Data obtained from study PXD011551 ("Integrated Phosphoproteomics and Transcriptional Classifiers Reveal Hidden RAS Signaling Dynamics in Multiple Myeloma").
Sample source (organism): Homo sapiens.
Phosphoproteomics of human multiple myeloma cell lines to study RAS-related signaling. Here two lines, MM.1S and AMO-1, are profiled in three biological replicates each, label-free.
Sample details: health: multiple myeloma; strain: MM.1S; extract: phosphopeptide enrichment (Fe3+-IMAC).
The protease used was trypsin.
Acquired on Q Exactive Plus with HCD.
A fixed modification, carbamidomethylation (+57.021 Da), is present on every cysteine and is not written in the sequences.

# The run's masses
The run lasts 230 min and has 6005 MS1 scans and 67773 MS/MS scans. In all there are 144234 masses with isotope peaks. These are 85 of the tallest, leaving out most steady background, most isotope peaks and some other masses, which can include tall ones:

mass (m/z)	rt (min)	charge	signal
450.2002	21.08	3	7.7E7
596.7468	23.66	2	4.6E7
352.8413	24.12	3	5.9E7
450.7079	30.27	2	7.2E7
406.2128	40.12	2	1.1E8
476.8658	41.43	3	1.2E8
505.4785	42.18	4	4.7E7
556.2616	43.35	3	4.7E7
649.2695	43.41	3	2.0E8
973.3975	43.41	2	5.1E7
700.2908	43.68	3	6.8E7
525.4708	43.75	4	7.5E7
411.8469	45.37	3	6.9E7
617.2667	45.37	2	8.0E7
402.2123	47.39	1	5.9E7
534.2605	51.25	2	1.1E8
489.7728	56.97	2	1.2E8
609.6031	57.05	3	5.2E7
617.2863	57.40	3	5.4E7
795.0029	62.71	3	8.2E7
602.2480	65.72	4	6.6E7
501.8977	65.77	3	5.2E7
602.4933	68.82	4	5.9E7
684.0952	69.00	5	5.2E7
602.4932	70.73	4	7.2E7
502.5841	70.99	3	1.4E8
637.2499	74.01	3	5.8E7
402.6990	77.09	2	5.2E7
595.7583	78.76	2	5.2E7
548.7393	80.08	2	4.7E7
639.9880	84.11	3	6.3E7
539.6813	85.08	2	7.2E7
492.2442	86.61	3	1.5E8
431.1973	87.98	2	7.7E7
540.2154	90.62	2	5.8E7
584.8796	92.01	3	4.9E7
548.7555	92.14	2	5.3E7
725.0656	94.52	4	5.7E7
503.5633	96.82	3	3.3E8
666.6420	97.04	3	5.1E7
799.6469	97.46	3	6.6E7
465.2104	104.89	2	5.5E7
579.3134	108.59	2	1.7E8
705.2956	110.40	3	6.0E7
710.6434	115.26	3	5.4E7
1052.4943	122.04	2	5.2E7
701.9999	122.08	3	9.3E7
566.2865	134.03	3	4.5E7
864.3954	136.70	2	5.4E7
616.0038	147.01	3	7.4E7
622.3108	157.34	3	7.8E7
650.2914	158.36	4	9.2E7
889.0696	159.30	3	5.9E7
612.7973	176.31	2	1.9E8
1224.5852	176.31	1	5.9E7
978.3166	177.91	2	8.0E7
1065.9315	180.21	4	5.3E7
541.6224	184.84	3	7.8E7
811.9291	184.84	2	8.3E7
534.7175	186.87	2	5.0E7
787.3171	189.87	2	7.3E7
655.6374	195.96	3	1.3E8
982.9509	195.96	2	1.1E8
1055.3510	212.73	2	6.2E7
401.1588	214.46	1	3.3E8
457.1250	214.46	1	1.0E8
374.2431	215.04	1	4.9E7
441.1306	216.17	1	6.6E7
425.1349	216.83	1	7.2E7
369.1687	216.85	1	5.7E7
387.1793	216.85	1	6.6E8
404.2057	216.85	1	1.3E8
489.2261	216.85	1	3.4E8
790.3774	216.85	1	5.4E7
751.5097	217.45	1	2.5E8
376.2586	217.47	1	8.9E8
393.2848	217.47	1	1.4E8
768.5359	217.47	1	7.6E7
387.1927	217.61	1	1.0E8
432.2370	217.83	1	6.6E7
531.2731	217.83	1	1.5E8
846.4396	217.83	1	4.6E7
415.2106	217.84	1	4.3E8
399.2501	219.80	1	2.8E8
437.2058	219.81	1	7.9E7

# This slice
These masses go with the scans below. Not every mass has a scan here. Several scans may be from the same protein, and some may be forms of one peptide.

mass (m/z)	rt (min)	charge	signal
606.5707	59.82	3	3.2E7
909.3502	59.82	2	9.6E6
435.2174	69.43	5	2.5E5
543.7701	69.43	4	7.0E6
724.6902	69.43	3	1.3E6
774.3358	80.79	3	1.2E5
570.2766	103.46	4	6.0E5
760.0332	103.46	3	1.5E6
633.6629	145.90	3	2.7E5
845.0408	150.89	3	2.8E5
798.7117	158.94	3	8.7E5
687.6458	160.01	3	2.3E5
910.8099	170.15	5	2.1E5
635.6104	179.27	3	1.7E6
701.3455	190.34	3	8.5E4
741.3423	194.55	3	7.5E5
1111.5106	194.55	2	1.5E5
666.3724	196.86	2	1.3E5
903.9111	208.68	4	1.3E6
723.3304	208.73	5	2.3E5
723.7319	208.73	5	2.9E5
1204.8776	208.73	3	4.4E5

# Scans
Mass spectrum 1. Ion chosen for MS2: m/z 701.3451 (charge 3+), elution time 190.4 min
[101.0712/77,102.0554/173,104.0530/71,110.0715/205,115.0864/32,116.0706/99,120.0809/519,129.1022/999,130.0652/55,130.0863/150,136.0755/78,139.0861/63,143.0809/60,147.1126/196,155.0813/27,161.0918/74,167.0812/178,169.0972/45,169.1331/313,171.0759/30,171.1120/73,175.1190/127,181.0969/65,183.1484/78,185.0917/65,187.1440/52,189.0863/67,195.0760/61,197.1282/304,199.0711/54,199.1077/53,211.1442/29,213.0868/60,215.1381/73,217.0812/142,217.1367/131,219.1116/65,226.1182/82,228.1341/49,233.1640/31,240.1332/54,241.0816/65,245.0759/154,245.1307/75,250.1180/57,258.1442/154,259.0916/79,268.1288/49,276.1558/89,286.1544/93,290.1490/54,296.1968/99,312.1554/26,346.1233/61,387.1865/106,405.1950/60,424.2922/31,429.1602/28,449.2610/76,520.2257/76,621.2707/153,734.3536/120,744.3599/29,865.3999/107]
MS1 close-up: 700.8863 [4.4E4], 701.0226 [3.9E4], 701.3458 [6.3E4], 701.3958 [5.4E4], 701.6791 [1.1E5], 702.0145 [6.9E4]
Assignment: STKPVVFS[+79.9663]PTLMLTDEEK (fair, 80%); STKPVVFSPT[+79.9663]LMLTDEEK (speculative, 5%)
From: Ubiquitin carboxyl-terminal hydrolase 8 (USP8, P40818)
Ion assignments (top candidate):
[101.0712/77 <?>,102.0554/173 <imm(E)>,104.0530/71 <imm(M)>,110.0715/205 <?>,115.0864/32 <?>,116.0706/99 <?>,120.0809/519 <imm(F)>,129.1022/999 <y1-18>,130.0652/55 <?>,130.0863/150 <y1-17>,136.0755/78 <?>,139.0861/63 <?>,143.0809/60 <?>,147.1126/196 <y1>,155.0813/27 <?>,161.0918/74 <a2>,167.0812/178 <?>,169.0972/45 <?>,169.1331/313 <?>,171.0759/30 <b2-18>,171.1120/73 <?>,175.1190/127 <?>,181.0969/65 <?>,183.1484/78 <?>,185.0917/65 <?>,187.1440/52 <?>,189.0863/67 <b2>,195.0760/61 <?>,197.1282/304 <?>,199.0711/54 <?>,199.1077/53 <b4-17^2>,211.1442/29 <?>,213.0868/60 <?>,215.1381/73 <?>,217.0812/142 <?>,217.1367/131 <?>,219.1116/65 <?>,226.1182/82 <?>,228.1341/49 <?>,233.1640/31 <?>,240.1332/54 <?>,241.0816/65 <?>,245.0759/154 <?>,245.1307/75 <?>,250.1180/57 <?>,258.1442/154 <y2-18>,259.0916/79 <?>,268.1288/49 <?>,276.1558/89 <y2>,286.1544/93 <?>,290.1490/54 <?>,296.1968/99 <internal-PVV>,312.1554/26 <?>,346.1233/61 <internal-TDE>,387.1865/106 <y3-18>,405.1950/60 <y3>,424.2922/31 <internal-KPVV>,429.1602/28 <?>,449.2610/76 <?>,520.2257/76 <y4>,621.2707/153 <y5>,734.3536/120 <y6>,744.3599/29 <?>,865.3999/107 <y7>]

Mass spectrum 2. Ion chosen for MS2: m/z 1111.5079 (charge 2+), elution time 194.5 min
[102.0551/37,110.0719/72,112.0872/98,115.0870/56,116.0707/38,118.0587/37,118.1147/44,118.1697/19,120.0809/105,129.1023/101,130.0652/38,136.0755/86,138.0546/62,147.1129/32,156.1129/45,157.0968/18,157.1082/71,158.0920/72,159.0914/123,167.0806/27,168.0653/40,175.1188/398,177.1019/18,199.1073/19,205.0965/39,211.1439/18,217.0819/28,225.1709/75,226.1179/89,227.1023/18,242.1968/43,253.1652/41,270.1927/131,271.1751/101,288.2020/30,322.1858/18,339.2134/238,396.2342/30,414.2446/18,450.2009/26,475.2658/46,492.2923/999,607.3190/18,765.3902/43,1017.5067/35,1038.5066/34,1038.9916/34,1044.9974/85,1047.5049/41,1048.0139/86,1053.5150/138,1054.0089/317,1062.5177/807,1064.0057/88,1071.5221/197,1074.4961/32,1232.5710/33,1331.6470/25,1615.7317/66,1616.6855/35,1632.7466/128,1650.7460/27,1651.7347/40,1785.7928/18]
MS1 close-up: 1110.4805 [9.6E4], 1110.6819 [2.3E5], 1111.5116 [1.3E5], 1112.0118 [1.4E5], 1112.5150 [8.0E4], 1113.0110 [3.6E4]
Assignment: RLS[+79.9663]GSSLCSGSWVSADGFLR (speculative, 30%); RLSGSSLCS[+79.9663]GSWVSADGFLR (speculative, 20%); RLSGSSLCSGS[+79.9663]WVSADGFLR (speculative, 15%); RLSGSS[+79.9663]LCSGSWVSADGFLR (speculative, 10%)
From: Pre-mRNA-processing factor 40 homolog A (PRPF40A, O75400), if the peptide is right
Ion assignments (top candidate):
[102.0551/37 <?>,110.0719/72 <?>,112.0872/98 <imm(R-17)>,115.0870/56 <?>,116.0707/38 <?>,118.0587/37 <?>,118.1147/44 <?>,118.1697/19 <?>,120.0809/105 <imm(F)>,129.1023/101 <?>,130.0652/38 <?>,136.0755/86 <?>,138.0546/62 <?>,147.1129/32 <?>,156.1129/45 <?>,157.0968/18 <?>,157.1082/71 <y1-18>,158.0920/72 <y1-17>,159.0914/123 <imm(W)>,167.0806/27 <?>,168.0653/40 <?>,175.1188/398 <y1>,177.1019/18 <internal-GF-28>,199.1073/19 <?>,205.0965/39 <internal-GF>,211.1439/18 <?>,217.0819/28 <?>,225.1709/75 <?>,226.1179/89 <?>,227.1023/18 <?>,242.1968/43 <a2>,253.1652/41 <b2-17>,270.1927/131 <b2>,271.1751/101 <y2-17>,288.2020/30 <y2>,322.1858/18 <?>,339.2134/238 <b3-98>,396.2342/30 <b4-98>,414.2446/18 <?>,450.2009/26 <?>,475.2658/46 <y4-17>,492.2923/999 <y4>,607.3190/18 <y5>,765.3902/43 <y7>,1017.5067/35 <?>,1038.5066/34 <?>,1038.9916/34 <?>,1044.9974/85 <?>,1047.5049/41 <?>,1048.0139/86 <?>,1053.5150/138 <?>,1054.0089/317 <?>,1062.5177/807 <precursor-98^2>,1064.0057/88 <?>,1071.5221/197 <?>,1074.4961/32 <b11-98>,1232.5710/33 <?>,1331.6470/25 <?>,1615.7317/66 <?>,1616.6855/35 <?>,1632.7466/128 <b16-98>,1650.7460/27 <?>,1651.7347/40 <?>,1785.7928/18 <?>]

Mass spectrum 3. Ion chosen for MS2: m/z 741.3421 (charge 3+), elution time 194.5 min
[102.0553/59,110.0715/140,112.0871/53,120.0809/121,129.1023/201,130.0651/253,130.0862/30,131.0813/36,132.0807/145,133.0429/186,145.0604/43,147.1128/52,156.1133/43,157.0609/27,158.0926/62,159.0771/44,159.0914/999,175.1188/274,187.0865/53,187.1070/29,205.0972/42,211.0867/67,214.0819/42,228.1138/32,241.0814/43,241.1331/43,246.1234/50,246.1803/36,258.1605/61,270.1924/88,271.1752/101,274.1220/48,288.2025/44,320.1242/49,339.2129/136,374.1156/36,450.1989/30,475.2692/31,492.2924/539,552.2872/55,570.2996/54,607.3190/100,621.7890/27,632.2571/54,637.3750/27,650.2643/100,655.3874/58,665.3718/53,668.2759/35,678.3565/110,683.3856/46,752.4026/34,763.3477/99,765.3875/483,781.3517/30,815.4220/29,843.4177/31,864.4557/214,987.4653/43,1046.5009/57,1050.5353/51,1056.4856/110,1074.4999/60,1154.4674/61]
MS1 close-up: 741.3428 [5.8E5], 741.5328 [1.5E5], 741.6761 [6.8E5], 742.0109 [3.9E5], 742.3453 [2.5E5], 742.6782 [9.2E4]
Assignment: RLS[+79.9663]GSSLCSGSWVSADGFLR (fair, 75%); RLSGS[+79.9663]SLCSGSWVSADGFLR (speculative, 20%)
From: Pre-mRNA-processing factor 40 homolog A (PRPF40A, O75400)
Ion assignments (top candidate):
[102.0553/59 <?>,110.0715/140 <?>,112.0871/53 <imm(R-17)>,120.0809/121 <imm(F)>,129.1023/201 <?>,130.0651/253 <?>,130.0862/30 <?>,131.0813/36 <internal-SA-28>,132.0807/145 <?>,133.0429/186 <imm(C(cam))>,145.0604/43 <internal-GS>,147.1128/52 <?>,156.1133/43 <?>,157.0609/27 <?>,158.0926/62 <y1-17>,159.0771/44 <internal-SA>,159.0914/999 <imm(W)>,175.1188/274 <y1>,187.0865/53 <?>,187.1070/29 <internal-VS>,205.0972/42 <internal-GF>,211.0867/67 <?>,214.0819/42 <?>,228.1138/32 <?>,241.0814/43 <?>,241.1331/43 <?>,246.1234/50 <?>,246.1803/36 <?>,258.1605/61 <?>,270.1924/88 <b2>,271.1752/101 <y2-17>,274.1220/48 <internal-LC>,288.2025/44 <y2>,320.1242/49 <internal-DGF>,339.2129/136 <b3-98>,374.1156/36 <?>,450.1989/30 <?>,475.2692/31 <y4-17>,492.2924/539 <y4>,552.2872/55 <?>,570.2996/54 <b6-98>,607.3190/100 <y5>,621.7890/27 <?>,632.2571/54 <?>,637.3750/27 <?>,650.2643/100 <b6-18>,655.3874/58 <?>,665.3718/53 <?>,668.2759/35 <b6>,678.3565/110 <y6>,683.3856/46 <b7-98>,752.4026/34 <?>,763.3477/99 <b7-18>,765.3875/483 <y7>,781.3517/30 <b7>,815.4220/29 <?>,843.4177/31 <b8-98>,864.4557/214 <y8>,987.4653/43 <b10-98>,1046.5009/57 <?>,1050.5353/51 <y9>,1056.4856/110 <?>,1074.4999/60 <b11-98>,1154.4674/61 <b11-18>]

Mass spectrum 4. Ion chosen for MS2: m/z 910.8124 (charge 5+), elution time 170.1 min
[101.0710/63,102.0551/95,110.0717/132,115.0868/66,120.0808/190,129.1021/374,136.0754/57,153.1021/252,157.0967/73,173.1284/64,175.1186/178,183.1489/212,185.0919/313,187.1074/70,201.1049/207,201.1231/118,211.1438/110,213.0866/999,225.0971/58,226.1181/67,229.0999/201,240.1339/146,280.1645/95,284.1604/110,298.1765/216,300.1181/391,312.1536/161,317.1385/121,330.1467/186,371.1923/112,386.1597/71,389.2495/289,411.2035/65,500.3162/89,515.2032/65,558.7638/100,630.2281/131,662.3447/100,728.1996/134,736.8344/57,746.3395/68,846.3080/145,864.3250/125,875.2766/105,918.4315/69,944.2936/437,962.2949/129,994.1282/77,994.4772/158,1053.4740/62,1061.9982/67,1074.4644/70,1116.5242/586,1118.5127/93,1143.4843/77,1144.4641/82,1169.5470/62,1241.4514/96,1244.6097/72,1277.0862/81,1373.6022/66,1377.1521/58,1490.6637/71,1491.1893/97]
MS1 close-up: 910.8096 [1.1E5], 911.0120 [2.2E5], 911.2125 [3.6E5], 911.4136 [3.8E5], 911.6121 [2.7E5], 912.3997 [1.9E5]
Assignment: RCS[+79.9663]EDFSPLSPDVPMTVNTVDHSHSTTVEKPNNETGDITR (good, 90%)
From: Zinc finger FYVE domain-containing protein 16 (ZFYVE16, Q7Z3T8)
Ion assignments:
[101.0710/63 <?>,102.0551/95 <imm(E)>,110.0717/132 <imm(H)>,115.0868/66 <?>,120.0808/190 <imm(F)>,129.1021/374 <?>,136.0754/57 <?>,153.1021/252 <?>,157.0967/73 <internal-SP-28>,173.1284/64 <internal-LS-28>,175.1186/178 <y1>,183.1489/212 <internal-PL-28>,185.0919/313 <internal-SP>,187.1074/70 <?>,201.1049/207 <internal-PM-28>,201.1231/118 <internal-LS>,211.1438/110 <internal-PL>,213.0866/999 <internal-PD>,225.0971/58 <internal-HS>,226.1181/67 <?>,229.0999/201 <internal-PM>,240.1339/146 <?>,280.1645/95 <internal-SPL-18>,284.1604/110 <?>,298.1765/216 <internal-SPL>,300.1181/391 <b2-17>,312.1536/161 <internal-PDV>,317.1385/121 <b2>,330.1467/186 <internal-PMT>,371.1923/112 <?>,386.1597/71 <b3-98>,389.2495/289 <y3>,411.2035/65 <?>,500.3162/89 <?>,515.2032/65 <b4-98>,558.7638/100 <y10^2>,630.2281/131 <b5-98>,662.3447/100 <y6>,728.1996/134 <b5>,736.8344/57 <b13-98^2>,746.3395/68 <?>,846.3080/145 <?>,864.3250/125 <b7-98>,875.2766/105 <b6>,918.4315/69 <?>,944.2936/437 <b7-18>,962.2949/129 <b7>,994.1282/77 <y27^3>,994.4772/158 <?>,1053.4740/62 <y19-17^2>,1061.9982/67 <y19^2>,1074.4644/70 <b9-98>,1116.5242/586 <y10>,1118.5127/93 <?>,1143.4843/77 <?>,1144.4641/82 <?>,1169.5470/62 <?>,1241.4514/96 <b10-18>,1244.6097/72 <y11>,1277.0862/81 <?>,1373.6022/66 <b12-98>,1377.1521/58 <?>,1490.6637/71 <b27-98^2>,1491.1893/97 <?>]

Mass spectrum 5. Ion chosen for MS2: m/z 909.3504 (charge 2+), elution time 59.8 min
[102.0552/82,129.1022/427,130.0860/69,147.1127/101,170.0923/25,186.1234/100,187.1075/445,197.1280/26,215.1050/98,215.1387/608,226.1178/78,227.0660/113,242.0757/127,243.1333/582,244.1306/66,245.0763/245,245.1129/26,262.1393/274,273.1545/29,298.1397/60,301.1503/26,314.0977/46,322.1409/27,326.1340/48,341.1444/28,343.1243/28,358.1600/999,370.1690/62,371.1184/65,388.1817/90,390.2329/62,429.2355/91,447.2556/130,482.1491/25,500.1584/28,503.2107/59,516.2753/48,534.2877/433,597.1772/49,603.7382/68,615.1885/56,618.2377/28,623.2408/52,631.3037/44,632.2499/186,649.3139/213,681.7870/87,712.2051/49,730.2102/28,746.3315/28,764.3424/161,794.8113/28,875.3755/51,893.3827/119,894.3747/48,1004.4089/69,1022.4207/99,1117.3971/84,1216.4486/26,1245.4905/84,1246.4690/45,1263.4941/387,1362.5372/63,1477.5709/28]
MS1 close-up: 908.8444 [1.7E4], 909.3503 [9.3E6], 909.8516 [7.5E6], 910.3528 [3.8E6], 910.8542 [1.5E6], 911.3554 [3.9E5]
Assignment: IEDVGS[+79.9663]DEEDDSGKDK (firm, 99%)
From: Heat shock protein HSP 90-beta (HSP90AB1, P08238) (or a close relative)
Ion assignments:
[102.0552/82 <imm(E)>,129.1022/427 <y1-18>,130.0860/69 <y1-17>,147.1127/101 <y1>,170.0923/25 <?>,186.1234/100 <internal-GK>,187.1075/445 <?>,197.1280/26 <?>,215.1050/98 <?>,215.1387/608 <a2>,226.1178/78 <?>,227.0660/113 <internal-ED-18>,242.0757/127 <?>,243.1333/582 <b2>,244.1306/66 <y2-18>,245.0763/245 <internal-ED>,245.1129/26 <y2-17>,262.1393/274 <y2>,273.1545/29 <internal-SGK>,298.1397/60 <?>,301.1503/26 <internal-GKD>,314.0977/46 <?>,322.1409/27 <?>,326.1340/48 <?>,341.1444/28 <?>,343.1243/28 <?>,358.1600/999 <b3>,370.1690/62 <?>,371.1184/65 <?>,388.1817/90 <internal-DSGK>,390.2329/62 <y3>,429.2355/91 <?>,447.2556/130 <y4>,482.1491/25 <?>,500.1584/28 <?>,503.2107/59 <?>,516.2753/48 <y5-18>,534.2877/433 <y5>,597.1772/49 <?>,603.7382/68 <y11-98^2>,615.1885/56 <?>,618.2377/28 <?>,623.2408/52 <?>,631.3037/44 <y6-18>,632.2499/186 <y12-98^2>,649.3139/213 <y6>,681.7870/87 <y13-98^2>,712.2051/49 <?>,730.2102/28 <?>,746.3315/28 <y7-18>,764.3424/161 <y7>,794.8113/28 <?>,875.3755/51 <y8-18>,893.3827/119 <y8>,894.3747/48 <?>,1004.4089/69 <y9-18>,1022.4207/99 <y9>,1117.3971/84 <?>,1216.4486/26 <?>,1245.4905/84 <?>,1246.4690/45 <?>,1263.4941/387 <y12-98>,1362.5372/63 <?>,1477.5709/28 <?>]

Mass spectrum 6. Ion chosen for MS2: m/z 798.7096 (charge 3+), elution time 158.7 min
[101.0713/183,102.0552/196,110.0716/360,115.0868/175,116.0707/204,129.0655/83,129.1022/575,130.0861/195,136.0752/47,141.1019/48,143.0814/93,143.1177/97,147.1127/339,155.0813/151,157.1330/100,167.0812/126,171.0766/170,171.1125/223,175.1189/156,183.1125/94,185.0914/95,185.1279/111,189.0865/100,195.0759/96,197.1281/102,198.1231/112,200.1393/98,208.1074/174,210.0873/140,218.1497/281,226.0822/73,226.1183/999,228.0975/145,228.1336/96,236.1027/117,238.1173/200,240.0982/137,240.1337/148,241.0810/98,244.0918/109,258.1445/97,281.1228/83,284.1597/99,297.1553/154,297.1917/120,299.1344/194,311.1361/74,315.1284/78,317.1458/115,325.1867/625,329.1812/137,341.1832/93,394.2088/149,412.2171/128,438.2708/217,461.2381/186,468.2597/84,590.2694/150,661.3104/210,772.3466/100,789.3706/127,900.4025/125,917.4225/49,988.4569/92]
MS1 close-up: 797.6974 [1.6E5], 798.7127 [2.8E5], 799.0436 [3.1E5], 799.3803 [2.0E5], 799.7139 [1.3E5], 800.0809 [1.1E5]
Assignment: LGSTAPQVLSTSS[+79.9663]PAQQAENEAK (tentative, 50%); LGSTAPQVLSTS[+79.9663]SPAQQAENEAK (speculative, 20%); LGSTAPQVLS[+79.9663]TSSPAQQAENEAK (speculative, 10%); LGSTAPQVLST[+79.9663]SSPAQQAENEAK (speculative, 5%)
From: NSFL1 cofactor p47 (NSFL1C, Q9UNZ2)
Ion assignments (top candidate):
[101.0713/183 <imm(Q)>,102.0552/196 <imm(E)>,110.0716/360 <?>,115.0868/175 <?>,116.0707/204 <?>,129.0655/83 <?>,129.1022/575 <y1-18>,130.0861/195 <y1-17>,136.0752/47 <?>,141.1019/48 <?>,143.0814/93 <?>,143.1177/97 <a2>,147.1127/339 <y1>,155.0813/151 <?>,157.1330/100 <?>,167.0812/126 <?>,171.0766/170 <?>,171.1125/223 <b2>,175.1189/156 <?>,183.1125/94 <?>,185.0914/95 <?>,185.1279/111 <?>,189.0865/100 <?>,195.0759/96 <?>,197.1281/102 <?>,198.1231/112 <?>,200.1393/98 <y2-18>,208.1074/174 <?>,210.0873/140 <?>,218.1497/281 <y2>,226.0822/73 <?>,226.1183/999 <?>,228.0975/145 <?>,228.1336/96 <?>,236.1027/117 <?>,238.1173/200 <?>,240.0982/137 <?>,240.1337/148 <b3-18>,241.0810/98 <?>,244.0918/109 <?>,258.1445/97 <b3>,281.1228/83 <?>,284.1597/99 <?>,297.1553/154 <internal-APQ>,297.1917/120 <?>,299.1344/194 <?>,311.1361/74 <?>,315.1284/78 <internal-AEN>,317.1458/115 <internal-GSTA>,325.1867/625 <internal-PQV>,329.1812/137 <y3-18>,341.1832/93 <b4-18>,394.2088/149 <?>,412.2171/128 <b5-18>,438.2708/217 <internal-PQVL>,461.2381/186 <y4>,468.2597/84 <?>,590.2694/150 <y5>,661.3104/210 <y6>,772.3466/100 <y7-17>,789.3706/127 <y7>,900.4025/125 <y8-17>,917.4225/49 <y8>,988.4569/92 <y9>]

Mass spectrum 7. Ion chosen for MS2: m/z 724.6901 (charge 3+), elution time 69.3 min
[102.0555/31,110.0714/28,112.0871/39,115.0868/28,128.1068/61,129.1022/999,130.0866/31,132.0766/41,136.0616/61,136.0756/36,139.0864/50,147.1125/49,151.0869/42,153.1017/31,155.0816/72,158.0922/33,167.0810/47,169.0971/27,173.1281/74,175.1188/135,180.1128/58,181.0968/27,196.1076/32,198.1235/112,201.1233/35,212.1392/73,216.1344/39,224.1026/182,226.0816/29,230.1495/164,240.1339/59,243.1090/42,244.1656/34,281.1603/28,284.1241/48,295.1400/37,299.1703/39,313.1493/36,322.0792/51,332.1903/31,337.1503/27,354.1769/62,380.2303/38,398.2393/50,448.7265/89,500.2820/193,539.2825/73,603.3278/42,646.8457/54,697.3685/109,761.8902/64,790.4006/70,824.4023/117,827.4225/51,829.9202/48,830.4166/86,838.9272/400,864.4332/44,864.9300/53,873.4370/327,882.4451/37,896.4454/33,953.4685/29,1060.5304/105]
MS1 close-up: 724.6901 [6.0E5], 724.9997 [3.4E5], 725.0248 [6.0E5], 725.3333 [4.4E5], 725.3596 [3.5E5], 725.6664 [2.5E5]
Assignment: VTKS[+79.9663]PGETSKPRPFAGGGYR (firm, 98%)
From: NSFL1 cofactor p47 (NSFL1C, Q9UNZ2)
Ion assignments:
[102.0555/31 <imm(E)>,110.0714/28 <?>,112.0871/39 <imm(R-17)>,115.0868/28 <?>,128.1068/61 <?>,129.1022/999 <?>,130.0866/31 <?>,132.0766/41 <?>,136.0616/61 <?>,136.0756/36 <imm(Y)>,139.0864/50 <?>,147.1125/49 <?>,151.0869/42 <?>,153.1017/31 <?>,155.0816/72 <?>,158.0922/33 <y1-17>,167.0810/47 <?>,169.0971/27 <?>,173.1281/74 <a2>,175.1188/135 <y1>,180.1128/58 <?>,181.0968/27 <?>,196.1076/32 <?>,198.1235/112 <?>,201.1233/35 <b2>,212.1392/73 <?>,216.1344/39 <?>,224.1026/182 <?>,226.0816/29 <?>,230.1495/164 <?>,240.1339/59 <?>,243.1090/42 <internal-AGGG>,244.1656/34 <?>,281.1603/28 <?>,284.1241/48 <internal-PGE>,295.1400/37 <?>,299.1703/39 <?>,313.1493/36 <?>,322.0792/51 <internal-S[+79.9663]PG>,332.1903/31 <?>,337.1503/27 <?>,354.1769/62 <?>,380.2303/38 <?>,398.2393/50 <b4-98>,448.7265/89 <?>,500.2820/193 <?>,539.2825/73 <y10^2>,603.3278/42 <y11^2>,646.8457/54 <y12^2>,697.3685/109 <y13^2>,761.8902/64 <y14^2>,790.4006/70 <y15^2>,824.4023/117 <y8>,827.4225/51 <?>,829.9202/48 <y16-18^2>,830.4166/86 <y16-17^2>,838.9272/400 <y16^2>,864.4332/44 <?>,864.9300/53 <?>,873.4370/327 <y17-98^2>,882.4451/37 <?>,896.4454/33 <?>,953.4685/29 <?>,1060.5304/105 <y10-17>]

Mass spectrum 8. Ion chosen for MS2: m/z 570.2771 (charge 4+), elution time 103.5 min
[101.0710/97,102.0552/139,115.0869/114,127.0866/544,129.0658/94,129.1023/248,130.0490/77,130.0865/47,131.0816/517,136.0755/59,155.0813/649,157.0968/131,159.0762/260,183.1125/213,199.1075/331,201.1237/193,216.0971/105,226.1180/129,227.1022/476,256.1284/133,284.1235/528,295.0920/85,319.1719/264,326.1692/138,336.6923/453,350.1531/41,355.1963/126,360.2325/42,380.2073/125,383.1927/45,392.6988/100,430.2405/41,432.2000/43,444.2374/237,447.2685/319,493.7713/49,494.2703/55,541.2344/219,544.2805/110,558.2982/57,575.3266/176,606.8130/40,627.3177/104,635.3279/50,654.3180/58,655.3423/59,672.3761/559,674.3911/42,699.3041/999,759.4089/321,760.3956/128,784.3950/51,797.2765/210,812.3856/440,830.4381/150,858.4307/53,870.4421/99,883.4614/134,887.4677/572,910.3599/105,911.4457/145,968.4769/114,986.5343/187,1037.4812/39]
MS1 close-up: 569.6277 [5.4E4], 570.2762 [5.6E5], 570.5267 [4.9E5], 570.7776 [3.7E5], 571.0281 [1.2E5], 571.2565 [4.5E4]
Assignment: SAAS[+79.9663]REDLVGPEVGASPQSGRK (good, 90%); S[+79.9663]AASREDLVGPEVGASPQSGRK (speculative, 5%)
From: Ras-specific guanine nucleotide-releasing factor RalGPS2 (RALGPS2, Q86X27)
Ion assignments (top candidate):
[101.0710/97 <imm(Q)>,102.0552/139 <imm(E)>,115.0869/114 <?>,127.0866/544 <internal-GP-28>,129.0658/94 <internal-GA>,129.1023/248 <y1-18>,130.0490/77 <?>,130.0865/47 <y1-17>,131.0816/517 <a2>,136.0755/59 <?>,155.0813/649 <internal-GP>,157.0968/131 <internal-VG>,159.0762/260 <b2>,183.1125/213 <?>,199.1075/331 <internal-PE-28>,201.1237/193 <?>,216.0971/105 <internal-QS>,226.1180/129 <internal-PQ>,227.1022/476 <internal-PE>,256.1284/133 <internal-ASP>,284.1235/528 <internal-GPE>,295.0920/85 <?>,319.1719/264 <?>,326.1692/138 <internal-PEV>,336.6923/453 <y6^2>,350.1531/41 <b7-98^2>,355.1963/126 <?>,360.2325/42 <y3>,380.2073/125 <y7^2>,383.1927/45 <internal-VGPE>,392.6988/100 <?>,430.2405/41 <y4-17>,432.2000/43 <?>,444.2374/237 <y9^2>,447.2685/319 <y4>,493.7713/49 <y10^2>,494.2703/55 <y10^2 13C>,541.2344/219 <?>,544.2805/110 <?>,558.2982/57 <y11^2>,575.3266/176 <y5>,606.8130/40 <y12^2>,627.3177/104 <?>,635.3279/50 <y13^2>,654.3180/58 <?>,655.3423/59 <y6-17>,672.3761/559 <y6>,674.3911/42 <?>,699.3041/999 <b7-98>,759.4089/321 <y7>,760.3956/128 <?>,784.3950/51 <?>,797.2765/210 <b7>,812.3856/440 <b8-98>,830.4381/150 <y8>,858.4307/53 <?>,870.4421/99 <y9-17>,883.4614/134 <?>,887.4677/572 <y9>,910.3599/105 <b8>,911.4457/145 <b9-98>,968.4769/114 <b10-98>,986.5343/187 <y10>,1037.4812/39 <?>]

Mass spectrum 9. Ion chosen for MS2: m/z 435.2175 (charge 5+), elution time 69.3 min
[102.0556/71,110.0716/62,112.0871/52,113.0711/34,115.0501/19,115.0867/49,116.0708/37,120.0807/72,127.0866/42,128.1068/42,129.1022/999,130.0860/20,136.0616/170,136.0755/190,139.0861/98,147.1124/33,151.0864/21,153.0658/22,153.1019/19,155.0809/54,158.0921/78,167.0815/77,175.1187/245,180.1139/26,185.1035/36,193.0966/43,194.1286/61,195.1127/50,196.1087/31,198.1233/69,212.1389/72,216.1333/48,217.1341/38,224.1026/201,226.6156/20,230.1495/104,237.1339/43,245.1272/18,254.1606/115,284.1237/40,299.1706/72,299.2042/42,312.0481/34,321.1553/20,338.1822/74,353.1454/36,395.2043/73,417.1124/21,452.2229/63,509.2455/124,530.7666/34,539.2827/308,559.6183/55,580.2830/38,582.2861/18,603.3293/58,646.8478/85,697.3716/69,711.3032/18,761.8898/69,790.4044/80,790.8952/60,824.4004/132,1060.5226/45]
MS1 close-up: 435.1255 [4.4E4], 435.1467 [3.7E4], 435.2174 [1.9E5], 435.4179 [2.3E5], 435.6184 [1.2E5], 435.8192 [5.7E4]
The same neutral mass as scan 7, in a different charge state and at about the same time. Shared peaks include scan 7's y1, y8, y10^2, y11^2, y12^2, y13^2, y14^2 and y15^2.
Assignment: VTKS[+79.9663]PGETSKPRPFAGGGYR (good, 90%); VT[+79.9663]KSPGETSKPRPFAGGGYR (speculative, 10%)
From: NSFL1 cofactor p47 (NSFL1C, Q9UNZ2)
Ion assignments (top candidate):
[102.0556/71 <imm(E)>,110.0716/62 <?>,112.0871/52 <imm(R-17)>,113.0711/34 <?>,115.0501/19 <?>,115.0867/49 <?>,116.0708/37 <?>,120.0807/72 <imm(F)>,127.0866/42 <?>,128.1068/42 <?>,129.1022/999 <?>,130.0860/20 <?>,136.0616/170 <?>,136.0755/190 <imm(Y)>,139.0861/98 <?>,147.1124/33 <?>,151.0864/21 <?>,153.0658/22 <?>,153.1019/19 <?>,155.0809/54 <?>,158.0921/78 <y1-17>,167.0815/77 <?>,175.1187/245 <y1>,180.1139/26 <?>,185.1035/36 <?>,193.0966/43 <?>,194.1286/61 <?>,195.1127/50 <?>,196.1087/31 <?>,198.1233/69 <?>,212.1389/72 <?>,216.1333/48 <?>,217.1341/38 <?>,224.1026/201 <?>,226.6156/20 <y4^2>,230.1495/104 <?>,237.1339/43 <?>,245.1272/18 <?>,254.1606/115 <?>,284.1237/40 <internal-PGE>,299.1706/72 <?>,299.2042/42 <?>,312.0481/34 <?>,321.1553/20 <y2-17>,338.1822/74 <y2>,353.1454/36 <?>,395.2043/73 <y3>,417.1124/21 <?>,452.2229/63 <y4>,509.2455/124 <y5>,530.7666/34 <y10-17^2>,539.2827/308 <y10^2>,559.6183/55 <y16^3>,580.2830/38 <y6>,582.2861/18 <?>,603.3293/58 <y11^2>,646.8478/85 <y12^2>,697.3716/69 <y13^2>,711.3032/18 <?>,761.8898/69 <y14^2>,790.4044/80 <y15^2>,790.8952/60 <?>,824.4004/132 <y8>,1060.5226/45 <y10-17>]

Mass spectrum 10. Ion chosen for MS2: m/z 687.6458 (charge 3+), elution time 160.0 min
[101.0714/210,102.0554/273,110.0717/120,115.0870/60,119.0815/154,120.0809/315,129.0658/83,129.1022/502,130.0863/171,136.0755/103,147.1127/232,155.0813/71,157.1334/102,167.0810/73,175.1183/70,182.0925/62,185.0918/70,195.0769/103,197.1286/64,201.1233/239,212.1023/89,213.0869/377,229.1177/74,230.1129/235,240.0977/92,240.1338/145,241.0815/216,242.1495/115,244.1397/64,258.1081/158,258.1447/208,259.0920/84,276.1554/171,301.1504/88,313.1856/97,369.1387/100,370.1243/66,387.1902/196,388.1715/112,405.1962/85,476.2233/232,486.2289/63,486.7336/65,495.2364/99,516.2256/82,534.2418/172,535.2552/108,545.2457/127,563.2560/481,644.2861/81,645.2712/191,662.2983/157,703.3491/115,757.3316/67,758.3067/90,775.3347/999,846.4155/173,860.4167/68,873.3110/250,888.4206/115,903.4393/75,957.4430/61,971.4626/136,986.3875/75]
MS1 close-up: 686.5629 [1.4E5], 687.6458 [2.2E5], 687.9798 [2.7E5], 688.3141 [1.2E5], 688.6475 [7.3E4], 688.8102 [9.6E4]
Assignment: RSYSS[+79.9663]PDITQAIQEEEK (tentative, 55%); RSYS[+79.9663]SPDITQAIQEEEK (tentative, 40%)
From: Ubiquitin carboxyl-terminal hydrolase 8 (USP8, P40818)
Ion assignments (top candidate):
[101.0714/210 <imm(Q)>,102.0554/273 <imm(E)>,110.0717/120 <?>,115.0870/60 <?>,119.0815/154 <?>,120.0809/315 <?>,129.0658/83 <?>,129.1022/502 <y1-18>,130.0863/171 <y1-17>,136.0755/103 <imm(Y)>,147.1127/232 <y1>,155.0813/71 <?>,157.1334/102 <?>,167.0810/73 <?>,175.1183/70 <?>,182.0925/62 <?>,185.0918/70 <internal-PD-28>,195.0769/103 <?>,197.1286/64 <?>,201.1233/239 <internal-DI-28>,212.1023/89 <internal-TQ-18>,213.0869/377 <internal-PD>,229.1177/74 <internal-DI>,230.1129/235 <internal-TQ>,240.0977/92 <internal-QE-18>,240.1338/145 <?>,241.0815/216 <internal-EE-18>,242.1495/115 <internal-IQ>,244.1397/64 <b2>,258.1081/158 <internal-QE>,258.1447/208 <y2-18>,259.0920/84 <internal-EE>,276.1554/171 <y2>,301.1504/88 <internal-TQA>,313.1856/97 <internal-QAI>,369.1387/100 <?>,370.1243/66 <?>,387.1902/196 <y3-18>,388.1715/112 <y3-17>,405.1962/85 <y3>,476.2233/232 <b4-18>,486.2289/63 <?>,486.7336/65 <?>,495.2364/99 <b9-98^2>,516.2256/82 <y4-18>,534.2418/172 <y4>,535.2552/108 <?>,545.2457/127 <?>,563.2560/481 <b5-98>,644.2861/81 <y5-18>,645.2712/191 <y5-17>,662.2983/157 <y5>,703.3491/115 <?>,757.3316/67 <?>,758.3067/90 <?>,775.3347/999 <b7-98>,846.4155/173 <y7>,860.4167/68 <y15-98^2>,873.3110/250 <b7>,888.4206/115 <b8-98>,903.4393/75 <?>,957.4430/61 <y8-17>,971.4626/136 <?>,986.3875/75 <b8>]

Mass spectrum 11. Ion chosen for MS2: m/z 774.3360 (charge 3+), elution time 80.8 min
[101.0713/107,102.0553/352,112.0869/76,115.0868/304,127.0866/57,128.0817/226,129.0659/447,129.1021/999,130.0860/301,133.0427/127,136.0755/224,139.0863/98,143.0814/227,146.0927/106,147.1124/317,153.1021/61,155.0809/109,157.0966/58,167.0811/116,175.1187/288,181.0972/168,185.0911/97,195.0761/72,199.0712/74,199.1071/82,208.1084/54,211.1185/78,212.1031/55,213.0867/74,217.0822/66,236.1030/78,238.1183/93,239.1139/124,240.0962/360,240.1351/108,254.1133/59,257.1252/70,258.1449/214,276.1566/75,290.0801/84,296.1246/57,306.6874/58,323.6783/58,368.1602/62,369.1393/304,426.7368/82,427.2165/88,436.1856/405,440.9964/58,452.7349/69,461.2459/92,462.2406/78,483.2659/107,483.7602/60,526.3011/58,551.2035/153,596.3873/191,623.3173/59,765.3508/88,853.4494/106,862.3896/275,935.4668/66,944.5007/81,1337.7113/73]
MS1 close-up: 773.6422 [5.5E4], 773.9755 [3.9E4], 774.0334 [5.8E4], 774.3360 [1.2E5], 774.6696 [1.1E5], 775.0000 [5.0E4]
Assignment: QQEVTRKSAPS[+79.9663]S[+79.9663]PTLDCEK (tentative, 50%); QQEVTRKS[+79.9663]APSS[+79.9663]PTLDCEK (speculative, 20%); QQEVTRKS[+79.9663]APS[+79.9663]SPTLDCEK (speculative, 10%)
From: Nuclear distribution protein nudE-like 1 (NDEL1, Q9GZM8), if the peptide is right
Ion assignments (top candidate):
[101.0713/107 <a1>,102.0553/352 <imm(E)>,112.0869/76 <imm(R-17)>,115.0868/304 <?>,127.0866/57 <?>,128.0817/226 <?>,129.0659/447 <?>,129.1021/999 <y1-18>,130.0860/301 <y1-17>,133.0427/127 <imm(C(cam))>,136.0755/224 <?>,139.0863/98 <?>,143.0814/227 <?>,146.0927/106 <?>,147.1124/317 <y1>,153.1021/61 <?>,155.0809/109 <?>,157.0966/58 <?>,167.0811/116 <?>,175.1187/288 <?>,181.0972/168 <?>,185.0911/97 <?>,195.0761/72 <?>,199.0712/74 <?>,199.1071/82 <?>,208.1084/54 <?>,211.1185/78 <?>,212.1031/55 <?>,213.0867/74 <?>,217.0822/66 <?>,236.1030/78 <?>,238.1183/93 <?>,239.1139/124 <b2-18>,240.0962/360 <b2-17>,240.1351/108 <?>,254.1133/59 <?>,257.1252/70 <b2>,258.1449/214 <y2-18>,276.1566/75 <y2>,290.0801/84 <?>,296.1246/57 <?>,306.6874/58 <?>,323.6783/58 <?>,368.1602/62 <b3-18>,369.1393/304 <b3-17>,426.7368/82 <b7-18^2>,427.2165/88 <internal-PTLD>,436.1856/405 <y3>,440.9964/58 <?>,452.7349/69 <?>,461.2459/92 <?>,462.2406/78 <?>,483.2659/107 <?>,483.7602/60 <?>,526.3011/58 <?>,551.2035/153 <y4>,596.3873/191 <?>,623.3173/59 <?>,765.3508/88 <y6>,853.4494/106 <b7-17>,862.3896/275 <y7>,935.4668/66 <?>,944.5007/81 <?>,1337.7113/73 <?>]

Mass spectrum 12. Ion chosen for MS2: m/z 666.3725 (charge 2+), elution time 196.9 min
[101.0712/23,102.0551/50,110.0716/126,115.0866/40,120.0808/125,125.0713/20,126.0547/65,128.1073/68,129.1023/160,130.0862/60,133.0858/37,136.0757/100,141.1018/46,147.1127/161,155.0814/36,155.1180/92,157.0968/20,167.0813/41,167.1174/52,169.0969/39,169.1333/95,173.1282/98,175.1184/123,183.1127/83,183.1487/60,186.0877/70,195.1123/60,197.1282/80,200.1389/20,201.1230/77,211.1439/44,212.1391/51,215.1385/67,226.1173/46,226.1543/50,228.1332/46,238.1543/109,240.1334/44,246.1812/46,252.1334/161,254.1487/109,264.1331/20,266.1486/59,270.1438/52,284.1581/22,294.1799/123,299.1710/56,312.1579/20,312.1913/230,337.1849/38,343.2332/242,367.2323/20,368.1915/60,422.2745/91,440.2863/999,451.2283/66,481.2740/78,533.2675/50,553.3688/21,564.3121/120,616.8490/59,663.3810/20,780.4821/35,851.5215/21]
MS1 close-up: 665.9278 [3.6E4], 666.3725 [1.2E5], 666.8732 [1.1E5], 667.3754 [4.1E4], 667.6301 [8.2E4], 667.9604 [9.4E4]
Assignment: VTS[+79.9663]LANLIPPVK (good, 85%); VT[+79.9663]SLANLIPPVK (speculative, 10%)
From: Rho guanine nucleotide exchange factor 3 (ARHGEF3, Q9NR81)
Ion assignments (top candidate):
[101.0712/23 <?>,102.0551/50 <?>,110.0716/126 <?>,115.0866/40 <?>,120.0808/125 <?>,125.0713/20 <?>,126.0547/65 <?>,128.1073/68 <?>,129.1023/160 <y1-18>,130.0862/60 <y1-17>,133.0858/37 <?>,136.0757/100 <?>,141.1018/46 <?>,147.1127/161 <y1>,155.0814/36 <?>,155.1180/92 <?>,157.0968/20 <?>,167.0813/41 <?>,167.1174/52 <?>,169.0969/39 <?>,169.1333/95 <?>,173.1282/98 <a2>,175.1184/123 <?>,183.1127/83 <b2-18>,183.1487/60 <?>,186.0877/70 <?>,195.1123/60 <?>,197.1282/80 <?>,200.1389/20 <?>,201.1230/77 <b2>,211.1439/44 <?>,212.1391/51 <?>,215.1385/67 <?>,226.1173/46 <?>,226.1543/50 <?>,228.1332/46 <?>,238.1543/109 <?>,240.1334/44 <?>,246.1812/46 <y2>,252.1334/161 <?>,254.1487/109 <?>,264.1331/20 <?>,266.1486/59 <?>,270.1438/52 <b3-98>,284.1581/22 <?>,294.1799/123 <internal-PPV>,299.1710/56 <internal-LAN>,312.1579/20 <?>,312.1913/230 <?>,337.1849/38 <?>,343.2332/242 <y3>,367.2323/20 <?>,368.1915/60 <?>,422.2745/91 <y4-18>,440.2863/999 <y4>,451.2283/66 <?>,481.2740/78 <?>,533.2675/50 <?>,553.3688/21 <y5>,564.3121/120 <?>,616.8490/59 <?>,663.3810/20 <?>,780.4821/35 <?>,851.5215/21 <?>]

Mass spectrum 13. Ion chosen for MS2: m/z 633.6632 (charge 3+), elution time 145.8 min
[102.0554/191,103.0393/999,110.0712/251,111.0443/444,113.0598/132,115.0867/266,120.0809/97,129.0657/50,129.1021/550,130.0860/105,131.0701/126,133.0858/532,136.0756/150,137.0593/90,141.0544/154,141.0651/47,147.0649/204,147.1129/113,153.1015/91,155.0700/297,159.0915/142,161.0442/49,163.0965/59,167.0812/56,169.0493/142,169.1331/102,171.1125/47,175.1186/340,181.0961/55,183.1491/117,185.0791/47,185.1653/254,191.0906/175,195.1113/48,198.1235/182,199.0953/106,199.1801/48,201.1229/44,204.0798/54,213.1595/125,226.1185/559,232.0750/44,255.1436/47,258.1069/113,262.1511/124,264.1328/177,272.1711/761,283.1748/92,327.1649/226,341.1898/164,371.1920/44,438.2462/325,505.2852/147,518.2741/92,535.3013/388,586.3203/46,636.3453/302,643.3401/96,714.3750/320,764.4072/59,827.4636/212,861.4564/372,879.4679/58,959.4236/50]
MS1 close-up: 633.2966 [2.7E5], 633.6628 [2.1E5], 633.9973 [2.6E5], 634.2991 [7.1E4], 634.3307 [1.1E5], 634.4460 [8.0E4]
Assignment: KSVAAEGALLPQTPPS[+79.9663]PR (firm, 99%)
From: Ras-specific guanine nucleotide-releasing factor RalGPS2 (RALGPS2, Q86X27)
Ion assignments:
[102.0554/191 <imm(E)>,103.0393/999 <?>,110.0712/251 <?>,111.0443/444 <?>,113.0598/132 <?>,115.0867/266 <?>,120.0809/97 <?>,129.0657/50 <?>,129.1021/550 <?>,130.0860/105 <?>,131.0701/126 <?>,133.0858/532 <?>,136.0756/150 <?>,137.0593/90 <?>,141.0544/154 <?>,141.0651/47 <?>,147.0649/204 <?>,147.1129/113 <?>,153.1015/91 <?>,155.0700/297 <?>,159.0915/142 <?>,161.0442/49 <?>,163.0965/59 <?>,167.0812/56 <?>,169.0493/142 <?>,169.1331/102 <?>,171.1125/47 <?>,175.1186/340 <y1>,181.0961/55 <?>,183.1491/117 <?>,185.0791/47 <?>,185.1653/254 <?>,191.0906/175 <?>,195.1113/48 <?>,198.1235/182 <b2-18>,199.0953/106 <?>,199.1801/48 <?>,201.1229/44 <?>,204.0798/54 <?>,213.1595/125 <?>,226.1185/559 <?>,232.0750/44 <?>,255.1436/47 <y2-17>,258.1069/113 <internal-AEG>,262.1511/124 <?>,264.1328/177 <?>,272.1711/761 <y2>,283.1748/92 <?>,327.1649/226 <internal-PQT>,341.1898/164 <y3-98>,371.1920/44 <internal-VAAE>,438.2462/325 <y4-98>,505.2852/147 <?>,518.2741/92 <?>,535.3013/388 <y5-98>,586.3203/46 <b6>,636.3453/302 <y6-98>,643.3401/96 <b7>,714.3750/320 <b8>,764.4072/59 <y7-98>,827.4636/212 <b9>,861.4564/372 <y8-98>,879.4679/58 <?>,959.4236/50 <y8>]

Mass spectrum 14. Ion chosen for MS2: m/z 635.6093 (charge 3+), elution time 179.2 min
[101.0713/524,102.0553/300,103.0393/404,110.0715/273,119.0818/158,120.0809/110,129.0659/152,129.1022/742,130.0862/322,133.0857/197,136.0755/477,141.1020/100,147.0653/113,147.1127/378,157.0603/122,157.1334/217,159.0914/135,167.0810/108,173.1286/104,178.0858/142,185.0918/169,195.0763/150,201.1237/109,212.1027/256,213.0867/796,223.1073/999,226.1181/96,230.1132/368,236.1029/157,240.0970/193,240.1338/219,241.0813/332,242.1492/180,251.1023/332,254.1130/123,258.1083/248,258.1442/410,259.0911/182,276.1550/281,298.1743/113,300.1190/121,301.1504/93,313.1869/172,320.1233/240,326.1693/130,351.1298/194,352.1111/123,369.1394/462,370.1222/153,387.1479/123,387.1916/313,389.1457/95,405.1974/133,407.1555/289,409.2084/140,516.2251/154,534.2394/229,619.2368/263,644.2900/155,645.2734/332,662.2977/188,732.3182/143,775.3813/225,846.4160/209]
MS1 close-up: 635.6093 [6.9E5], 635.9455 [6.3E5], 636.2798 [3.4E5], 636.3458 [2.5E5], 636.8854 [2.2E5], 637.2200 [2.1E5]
Assignment: SYS[+79.9663]SPDITQAIQEEEK (tentative, 50%); SYSS[+79.9663]PDITQAIQEEEK (tentative, 45%)
From: Ubiquitin carboxyl-terminal hydrolase 8 (USP8, P40818)
Ion assignments (top candidate):
[101.0713/524 <imm(Q)>,102.0553/300 <imm(E)>,103.0393/404 <?>,110.0715/273 <?>,119.0818/158 <?>,120.0809/110 <?>,129.0659/152 <?>,129.1022/742 <y1-18>,130.0862/322 <y1-17>,133.0857/197 <?>,136.0755/477 <imm(Y)>,141.1020/100 <?>,147.0653/113 <?>,147.1127/378 <y1>,157.0603/122 <?>,157.1334/217 <?>,159.0914/135 <?>,167.0810/108 <?>,173.1286/104 <?>,178.0858/142 <?>,185.0918/169 <?>,195.0763/150 <?>,201.1237/109 <?>,212.1027/256 <?>,213.0867/796 <?>,223.1073/999 <a2>,226.1181/96 <?>,230.1132/368 <?>,236.1029/157 <?>,240.0970/193 <?>,240.1338/219 <?>,241.0813/332 <?>,242.1492/180 <?>,251.1023/332 <b2>,254.1130/123 <?>,258.1083/248 <?>,258.1442/410 <y2-18>,259.0911/182 <?>,276.1550/281 <y2>,298.1743/113 <?>,300.1190/121 <internal-SPD>,301.1504/93 <internal-TQA>,313.1869/172 <internal-QAI>,320.1233/240 <b3-98>,326.1693/130 <internal-PDI>,351.1298/194 <?>,352.1111/123 <?>,369.1394/462 <internal-QEE-18>,370.1222/153 <?>,387.1479/123 <internal-QEE>,387.1916/313 <?>,389.1457/95 <?>,405.1974/133 <y3>,407.1555/289 <b4-98>,409.2084/140 <?>,516.2251/154 <y4-18>,534.2394/229 <y4>,619.2368/263 <b6-98>,644.2900/155 <y5-18>,645.2734/332 <y5-17>,662.2977/188 <y5>,732.3182/143 <b7-98>,775.3813/225 <y6>,846.4160/209 <y7>]

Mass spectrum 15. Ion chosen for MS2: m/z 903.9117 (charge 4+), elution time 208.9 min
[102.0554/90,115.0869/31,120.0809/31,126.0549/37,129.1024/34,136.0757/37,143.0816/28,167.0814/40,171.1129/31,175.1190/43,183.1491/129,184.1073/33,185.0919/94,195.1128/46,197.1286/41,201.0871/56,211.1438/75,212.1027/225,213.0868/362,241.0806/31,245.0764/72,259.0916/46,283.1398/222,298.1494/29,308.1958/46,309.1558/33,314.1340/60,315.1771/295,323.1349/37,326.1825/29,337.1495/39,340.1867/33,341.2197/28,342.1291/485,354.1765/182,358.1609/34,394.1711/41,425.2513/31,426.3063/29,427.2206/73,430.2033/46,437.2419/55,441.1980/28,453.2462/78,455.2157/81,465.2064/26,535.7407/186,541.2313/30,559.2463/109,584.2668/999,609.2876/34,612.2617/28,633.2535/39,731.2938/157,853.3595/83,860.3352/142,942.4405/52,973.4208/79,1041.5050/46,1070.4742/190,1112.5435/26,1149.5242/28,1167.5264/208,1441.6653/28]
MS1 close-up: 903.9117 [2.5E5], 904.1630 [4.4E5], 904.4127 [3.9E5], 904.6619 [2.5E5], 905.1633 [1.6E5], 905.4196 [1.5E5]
Assignment: LGLGIDEDEVAAEEPNAAVPDEIPPLEGDEDAS[+79.9663]R (good, 90%)
From: Heat shock protein HSP 90-beta (HSP90AB1, P08238)
Ion assignments:
[102.0554/90 <imm(E)>,115.0869/31 <internal-AA-28>,120.0809/31 <?>,126.0549/37 <?>,129.1024/34 <?>,136.0757/37 <?>,143.0816/28 <internal-AA>,167.0814/40 <?>,171.1129/31 <b2>,175.1190/43 <y1>,183.1491/129 <internal-IP-28>,184.1073/33 <internal-PN-28>,185.0919/94 <internal-PD-28>,195.1128/46 <internal-PP>,197.1286/41 <internal-VP>,201.0871/56 <internal-AE>,211.1438/75 <internal-IP>,212.1027/225 <internal-PN>,213.0868/362 <internal-PD>,241.0806/31 <internal-EE-18>,245.0764/72 <internal-DE>,259.0916/46 <internal-EE>,283.1398/222 <internal-PNA>,298.1494/29 <?>,308.1958/46 <internal-IPP>,309.1558/33 <?>,314.1340/60 <?>,315.1771/295 <y3-98>,323.1349/37 <?>,326.1825/29 <?>,337.1495/39 <?>,340.1867/33 <internal-EIP>,341.2197/28 <b4>,342.1291/485 <internal-PDE>,354.1765/182 <internal-PNAA>,358.1609/34 <internal-IDE>,394.1711/41 <?>,425.2513/31 <?>,426.3063/29 <?>,427.2206/73 <?>,430.2033/46 <y4-98>,437.2419/55 <internal-EIPP>,441.1980/28 <internal-VPDE>,453.2462/78 <internal-PNAAV>,455.2157/81 <internal-PDEI>,465.2064/26 <?>,535.7407/186 <y10-98^2>,541.2313/30 <?>,559.2463/109 <y5-98>,584.2668/999 <y11-98^2>,609.2876/34 <internal-PPLEGD>,612.2617/28 <?>,633.2535/39 <y11^2>,731.2938/157 <y7-98>,853.3595/83 <?>,860.3352/142 <y8-98>,942.4405/52 <b9>,973.4208/79 <y9-98>,1041.5050/46 <b10>,1070.4742/190 <y10-98>,1112.5435/26 <b11>,1149.5242/28 <?>,1167.5264/208 <y11-98>,1441.6653/28 <b14>]

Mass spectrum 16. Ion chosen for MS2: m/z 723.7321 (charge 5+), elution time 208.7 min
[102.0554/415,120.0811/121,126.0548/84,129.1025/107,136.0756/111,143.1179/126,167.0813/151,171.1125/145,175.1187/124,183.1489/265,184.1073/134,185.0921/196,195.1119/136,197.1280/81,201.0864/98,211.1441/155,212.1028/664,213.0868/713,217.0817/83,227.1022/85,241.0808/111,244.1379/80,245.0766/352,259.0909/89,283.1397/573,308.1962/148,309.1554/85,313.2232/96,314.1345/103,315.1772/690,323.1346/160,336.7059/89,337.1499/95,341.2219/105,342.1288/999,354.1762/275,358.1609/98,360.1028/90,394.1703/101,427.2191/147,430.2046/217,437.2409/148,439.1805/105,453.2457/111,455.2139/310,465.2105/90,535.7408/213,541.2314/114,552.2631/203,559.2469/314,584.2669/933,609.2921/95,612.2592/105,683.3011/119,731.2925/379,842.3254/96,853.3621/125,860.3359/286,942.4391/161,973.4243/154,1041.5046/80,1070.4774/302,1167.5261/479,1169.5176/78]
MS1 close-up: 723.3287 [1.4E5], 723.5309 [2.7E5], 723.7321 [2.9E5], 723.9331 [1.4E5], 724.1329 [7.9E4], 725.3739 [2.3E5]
Assignment: LGLGIDEDEVAAEEPNAAVPDEIPPLEGDEDAS[+79.9663]R with an M+2 precursor (good, 85%)
From: Heat shock protein HSP 90-beta (HSP90AB1, P08238)
Ion assignments:
[102.0554/415 <imm(E)>,120.0811/121 <?>,126.0548/84 <?>,129.1025/107 <?>,136.0756/111 <?>,143.1179/126 <a2>,167.0813/151 <?>,171.1125/145 <b2>,175.1187/124 <y1>,183.1489/265 <?>,184.1073/134 <?>,185.0921/196 <?>,195.1119/136 <?>,197.1280/81 <?>,201.0864/98 <?>,211.1441/155 <?>,212.1028/664 <?>,213.0868/713 <?>,217.0817/83 <?>,227.1022/85 <?>,241.0808/111 <?>,244.1379/80 <y2-98>,245.0766/352 <?>,259.0909/89 <?>,283.1397/573 <internal-PNA>,308.1962/148 <internal-IPP>,309.1554/85 <?>,313.2232/96 <a4>,314.1345/103 <?>,315.1772/690 <y3-98>,323.1346/160 <?>,336.7059/89 <?>,337.1499/95 <?>,341.2219/105 <b4>,342.1288/999 <internal-PDE>,354.1762/275 <internal-PNAA>,358.1609/98 <internal-IDE>,360.1028/90 <internal-DED>,394.1703/101 <?>,427.2191/147 <?>,430.2046/217 <y4-98>,437.2409/148 <internal-EIPP>,439.1805/105 <?>,453.2457/111 <internal-PNAAV>,455.2139/310 <internal-PDEI>,465.2105/90 <?>,535.7408/213 <y10-98^2>,541.2314/114 <?>,552.2631/203 <internal-PDEIP>,559.2469/314 <y5-98>,584.2669/933 <y11-98^2>,609.2921/95 <?>,612.2592/105 <?>,683.3011/119 <?>,731.2925/379 <y7-98>,842.3254/96 <?>,853.3621/125 <?>,860.3359/286 <y8-98>,942.4391/161 <b9>,973.4243/154 <y9-98>,1041.5046/80 <b10>,1070.4774/302 <y10-98>,1167.5261/479 <y11-98>,1169.5176/78 <?>]

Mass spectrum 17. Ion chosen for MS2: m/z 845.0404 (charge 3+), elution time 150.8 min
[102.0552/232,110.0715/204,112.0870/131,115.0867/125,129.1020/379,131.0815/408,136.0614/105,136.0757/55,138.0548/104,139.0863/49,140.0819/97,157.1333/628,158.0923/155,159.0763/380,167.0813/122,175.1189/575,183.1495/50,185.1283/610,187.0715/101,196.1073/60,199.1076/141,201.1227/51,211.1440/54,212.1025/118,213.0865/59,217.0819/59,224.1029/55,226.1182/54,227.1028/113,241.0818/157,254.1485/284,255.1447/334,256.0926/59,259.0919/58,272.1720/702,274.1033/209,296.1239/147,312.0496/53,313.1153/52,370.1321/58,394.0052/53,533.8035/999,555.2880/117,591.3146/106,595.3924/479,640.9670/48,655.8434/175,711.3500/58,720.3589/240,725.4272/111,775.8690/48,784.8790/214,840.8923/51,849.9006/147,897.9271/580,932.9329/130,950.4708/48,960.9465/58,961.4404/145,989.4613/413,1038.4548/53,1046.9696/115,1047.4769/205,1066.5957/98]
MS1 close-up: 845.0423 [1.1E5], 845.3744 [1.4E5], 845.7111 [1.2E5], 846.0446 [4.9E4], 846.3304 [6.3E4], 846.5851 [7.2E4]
Assignment: LASADGGS[+79.9663]PEEEEDGEREPLLPR (firm, 99%)
From: Phosphatidylinositol 4-kinase type 2-beta (PI4K2B, Q8TCG2)
Ion assignments:
[102.0552/232 <imm(E)>,110.0715/204 <?>,112.0870/131 <imm(R-17)>,115.0867/125 <?>,129.1020/379 <?>,131.0815/408 <internal-AS-28>,136.0614/105 <?>,136.0757/55 <?>,138.0548/104 <?>,139.0863/49 <?>,140.0819/97 <?>,157.1333/628 <a2>,158.0923/155 <y1-17>,159.0763/380 <internal-AS>,167.0813/122 <?>,175.1189/575 <y1>,183.1495/50 <internal-PL-28>,185.1283/610 <b2>,187.0715/101 <internal-AD>,196.1073/60 <?>,199.1076/141 <internal-PE-28>,201.1227/51 <?>,211.1440/54 <internal-PL>,212.1025/118 <?>,213.0865/59 <?>,217.0819/59 <?>,224.1029/55 <?>,226.1182/54 <?>,227.1028/113 <internal-PE>,241.0818/157 <internal-EE-18>,254.1485/284 <b3-18>,255.1447/334 <y2-17>,256.0926/59 <internal-SAD-18>,259.0919/58 <internal-EE>,272.1720/702 <y2>,274.1033/209 <internal-SAD>,296.1239/147 <?>,312.0496/53 <?>,313.1153/52 <?>,370.1321/58 <?>,394.0052/53 <?>,533.8035/999 <y9^2>,555.2880/117 <?>,591.3146/106 <y10^2>,595.3924/479 <y5>,640.9670/48 <?>,655.8434/175 <y11^2>,711.3500/58 <y12-18^2>,720.3589/240 <y12^2>,725.4272/111 <?>,775.8690/48 <y13-18^2>,784.8790/214 <y13^2>,840.8923/51 <y14-17^2>,849.9006/147 <?>,897.9271/580 <y15^2>,932.9329/130 <?>,950.4708/48 <?>,960.9465/58 <y17-98^2>,961.4404/145 <?>,989.4613/413 <y18-98^2>,1038.4548/53 <y18^2>,1046.9696/115 <y19-98^2>,1047.4769/205 <y19-98^2 13C>,1066.5957/98 <y9>]

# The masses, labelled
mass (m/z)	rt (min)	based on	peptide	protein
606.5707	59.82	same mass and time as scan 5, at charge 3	IEDVGS[+79.9663]DEEDDSGKDK	HSP90AB1 (or a close relative)
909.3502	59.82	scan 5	IEDVGS[+79.9663]DEEDDSGKDK	HSP90AB1 (or a close relative)
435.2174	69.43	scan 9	VTKS[+79.9663]PGETSKPRPFAGGGYR (site uncertain)	NSFL1C
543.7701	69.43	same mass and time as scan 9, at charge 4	VTKS[+79.9663]PGETSKPRPFAGGGYR (site uncertain)	NSFL1C
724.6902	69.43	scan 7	VTKS[+79.9663]PGETSKPRPFAGGGYR	NSFL1C
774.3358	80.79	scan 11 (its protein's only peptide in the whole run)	QQEVTRKSAPS[+79.9663]S[+79.9663]PTLDCEK (uncertain)	NDEL1, if the peptide is right (rests on one peptide)
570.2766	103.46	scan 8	SAAS[+79.9663]REDLVGPEVGASPQSGRK (site uncertain)	RALGPS2
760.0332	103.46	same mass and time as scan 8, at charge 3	SAAS[+79.9663]REDLVGPEVGASPQSGRK (site uncertain)	RALGPS2
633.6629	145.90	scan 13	KSVAAEGALLPQTPPS[+79.9663]PR	RALGPS2
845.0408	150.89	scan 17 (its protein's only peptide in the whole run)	LASADGGS[+79.9663]PEEEEDGEREPLLPR	PI4K2B (rests on one peptide)
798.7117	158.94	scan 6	LGSTAPQVLSTSS[+79.9663]PAQQAENEAK (site uncertain)	NSFL1C
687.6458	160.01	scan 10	RSYSS[+79.9663]PDITQAIQEEEK (site uncertain)	USP8
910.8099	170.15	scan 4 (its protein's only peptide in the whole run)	RCS[+79.9663]EDFSPLSPDVPMTVNTVDHSHSTTVEKPNNETGDITR	ZFYVE16 (rests on one peptide)
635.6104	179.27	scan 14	SYS[+79.9663]SPDITQAIQEEEK (site uncertain)	USP8
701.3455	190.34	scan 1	STKPVVFS[+79.9663]PTLMLTDEEK (site uncertain)	USP8
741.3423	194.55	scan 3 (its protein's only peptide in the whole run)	RLS[+79.9663]GSSLCSGSWVSADGFLR (site uncertain)	PRPF40A (rests on one peptide)
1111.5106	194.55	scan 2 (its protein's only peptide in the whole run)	RLS[+79.9663]GSSLCSGSWVSADGFLR (only a guess)	PRPF40A, if the peptide is right (rests on one peptide)
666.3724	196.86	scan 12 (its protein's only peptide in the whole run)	VTS[+79.9663]LANLIPPVK (site uncertain)	ARHGEF3 (rests on one peptide)
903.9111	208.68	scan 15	LGLGIDEDEVAAEEPNAAVPDEIPPLEGDEDAS[+79.9663]R	HSP90AB1
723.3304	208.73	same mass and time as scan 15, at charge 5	LGLGIDEDEVAAEEPNAAVPDEIPPLEGDEDAS[+79.9663]R	HSP90AB1
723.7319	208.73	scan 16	LGLGIDEDEVAAEEPNAAVPDEIPPLEGDEDAS[+79.9663]R with an M+2 precursor	HSP90AB1
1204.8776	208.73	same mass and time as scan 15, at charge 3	LGLGIDEDEVAAEEPNAAVPDEIPPLEGDEDAS[+79.9663]R	HSP90AB1

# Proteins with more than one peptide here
- Scans 1, 10 and 14: 3 peptides of Ubiquitin carboxyl-terminal hydrolase 8 (USP8, P40818). These scans cover residues 445-462 and 715-731 of its 1118 residues.
- Scans 5, 15 and 16: 2 peptides of Heat shock protein HSP 90-beta (HSP90AB1, P08238). These scans cover residues 250-265 and 686-719 of its 724 residues. 1 of the peptides could also come from a close relative.
- Scans 6, 7 and 9: 2 peptides of NSFL1 cofactor p47 (NSFL1C, Q9UNZ2). These scans cover residues 137-156 and 260-282 of its 370 residues.
- Scans 8 and 13: 2 peptides of Ras-specific guanine nucleotide-releasing factor RalGPS2 (RALGPS2, Q86X27). These scans cover residues 293-331 of its 583 residues.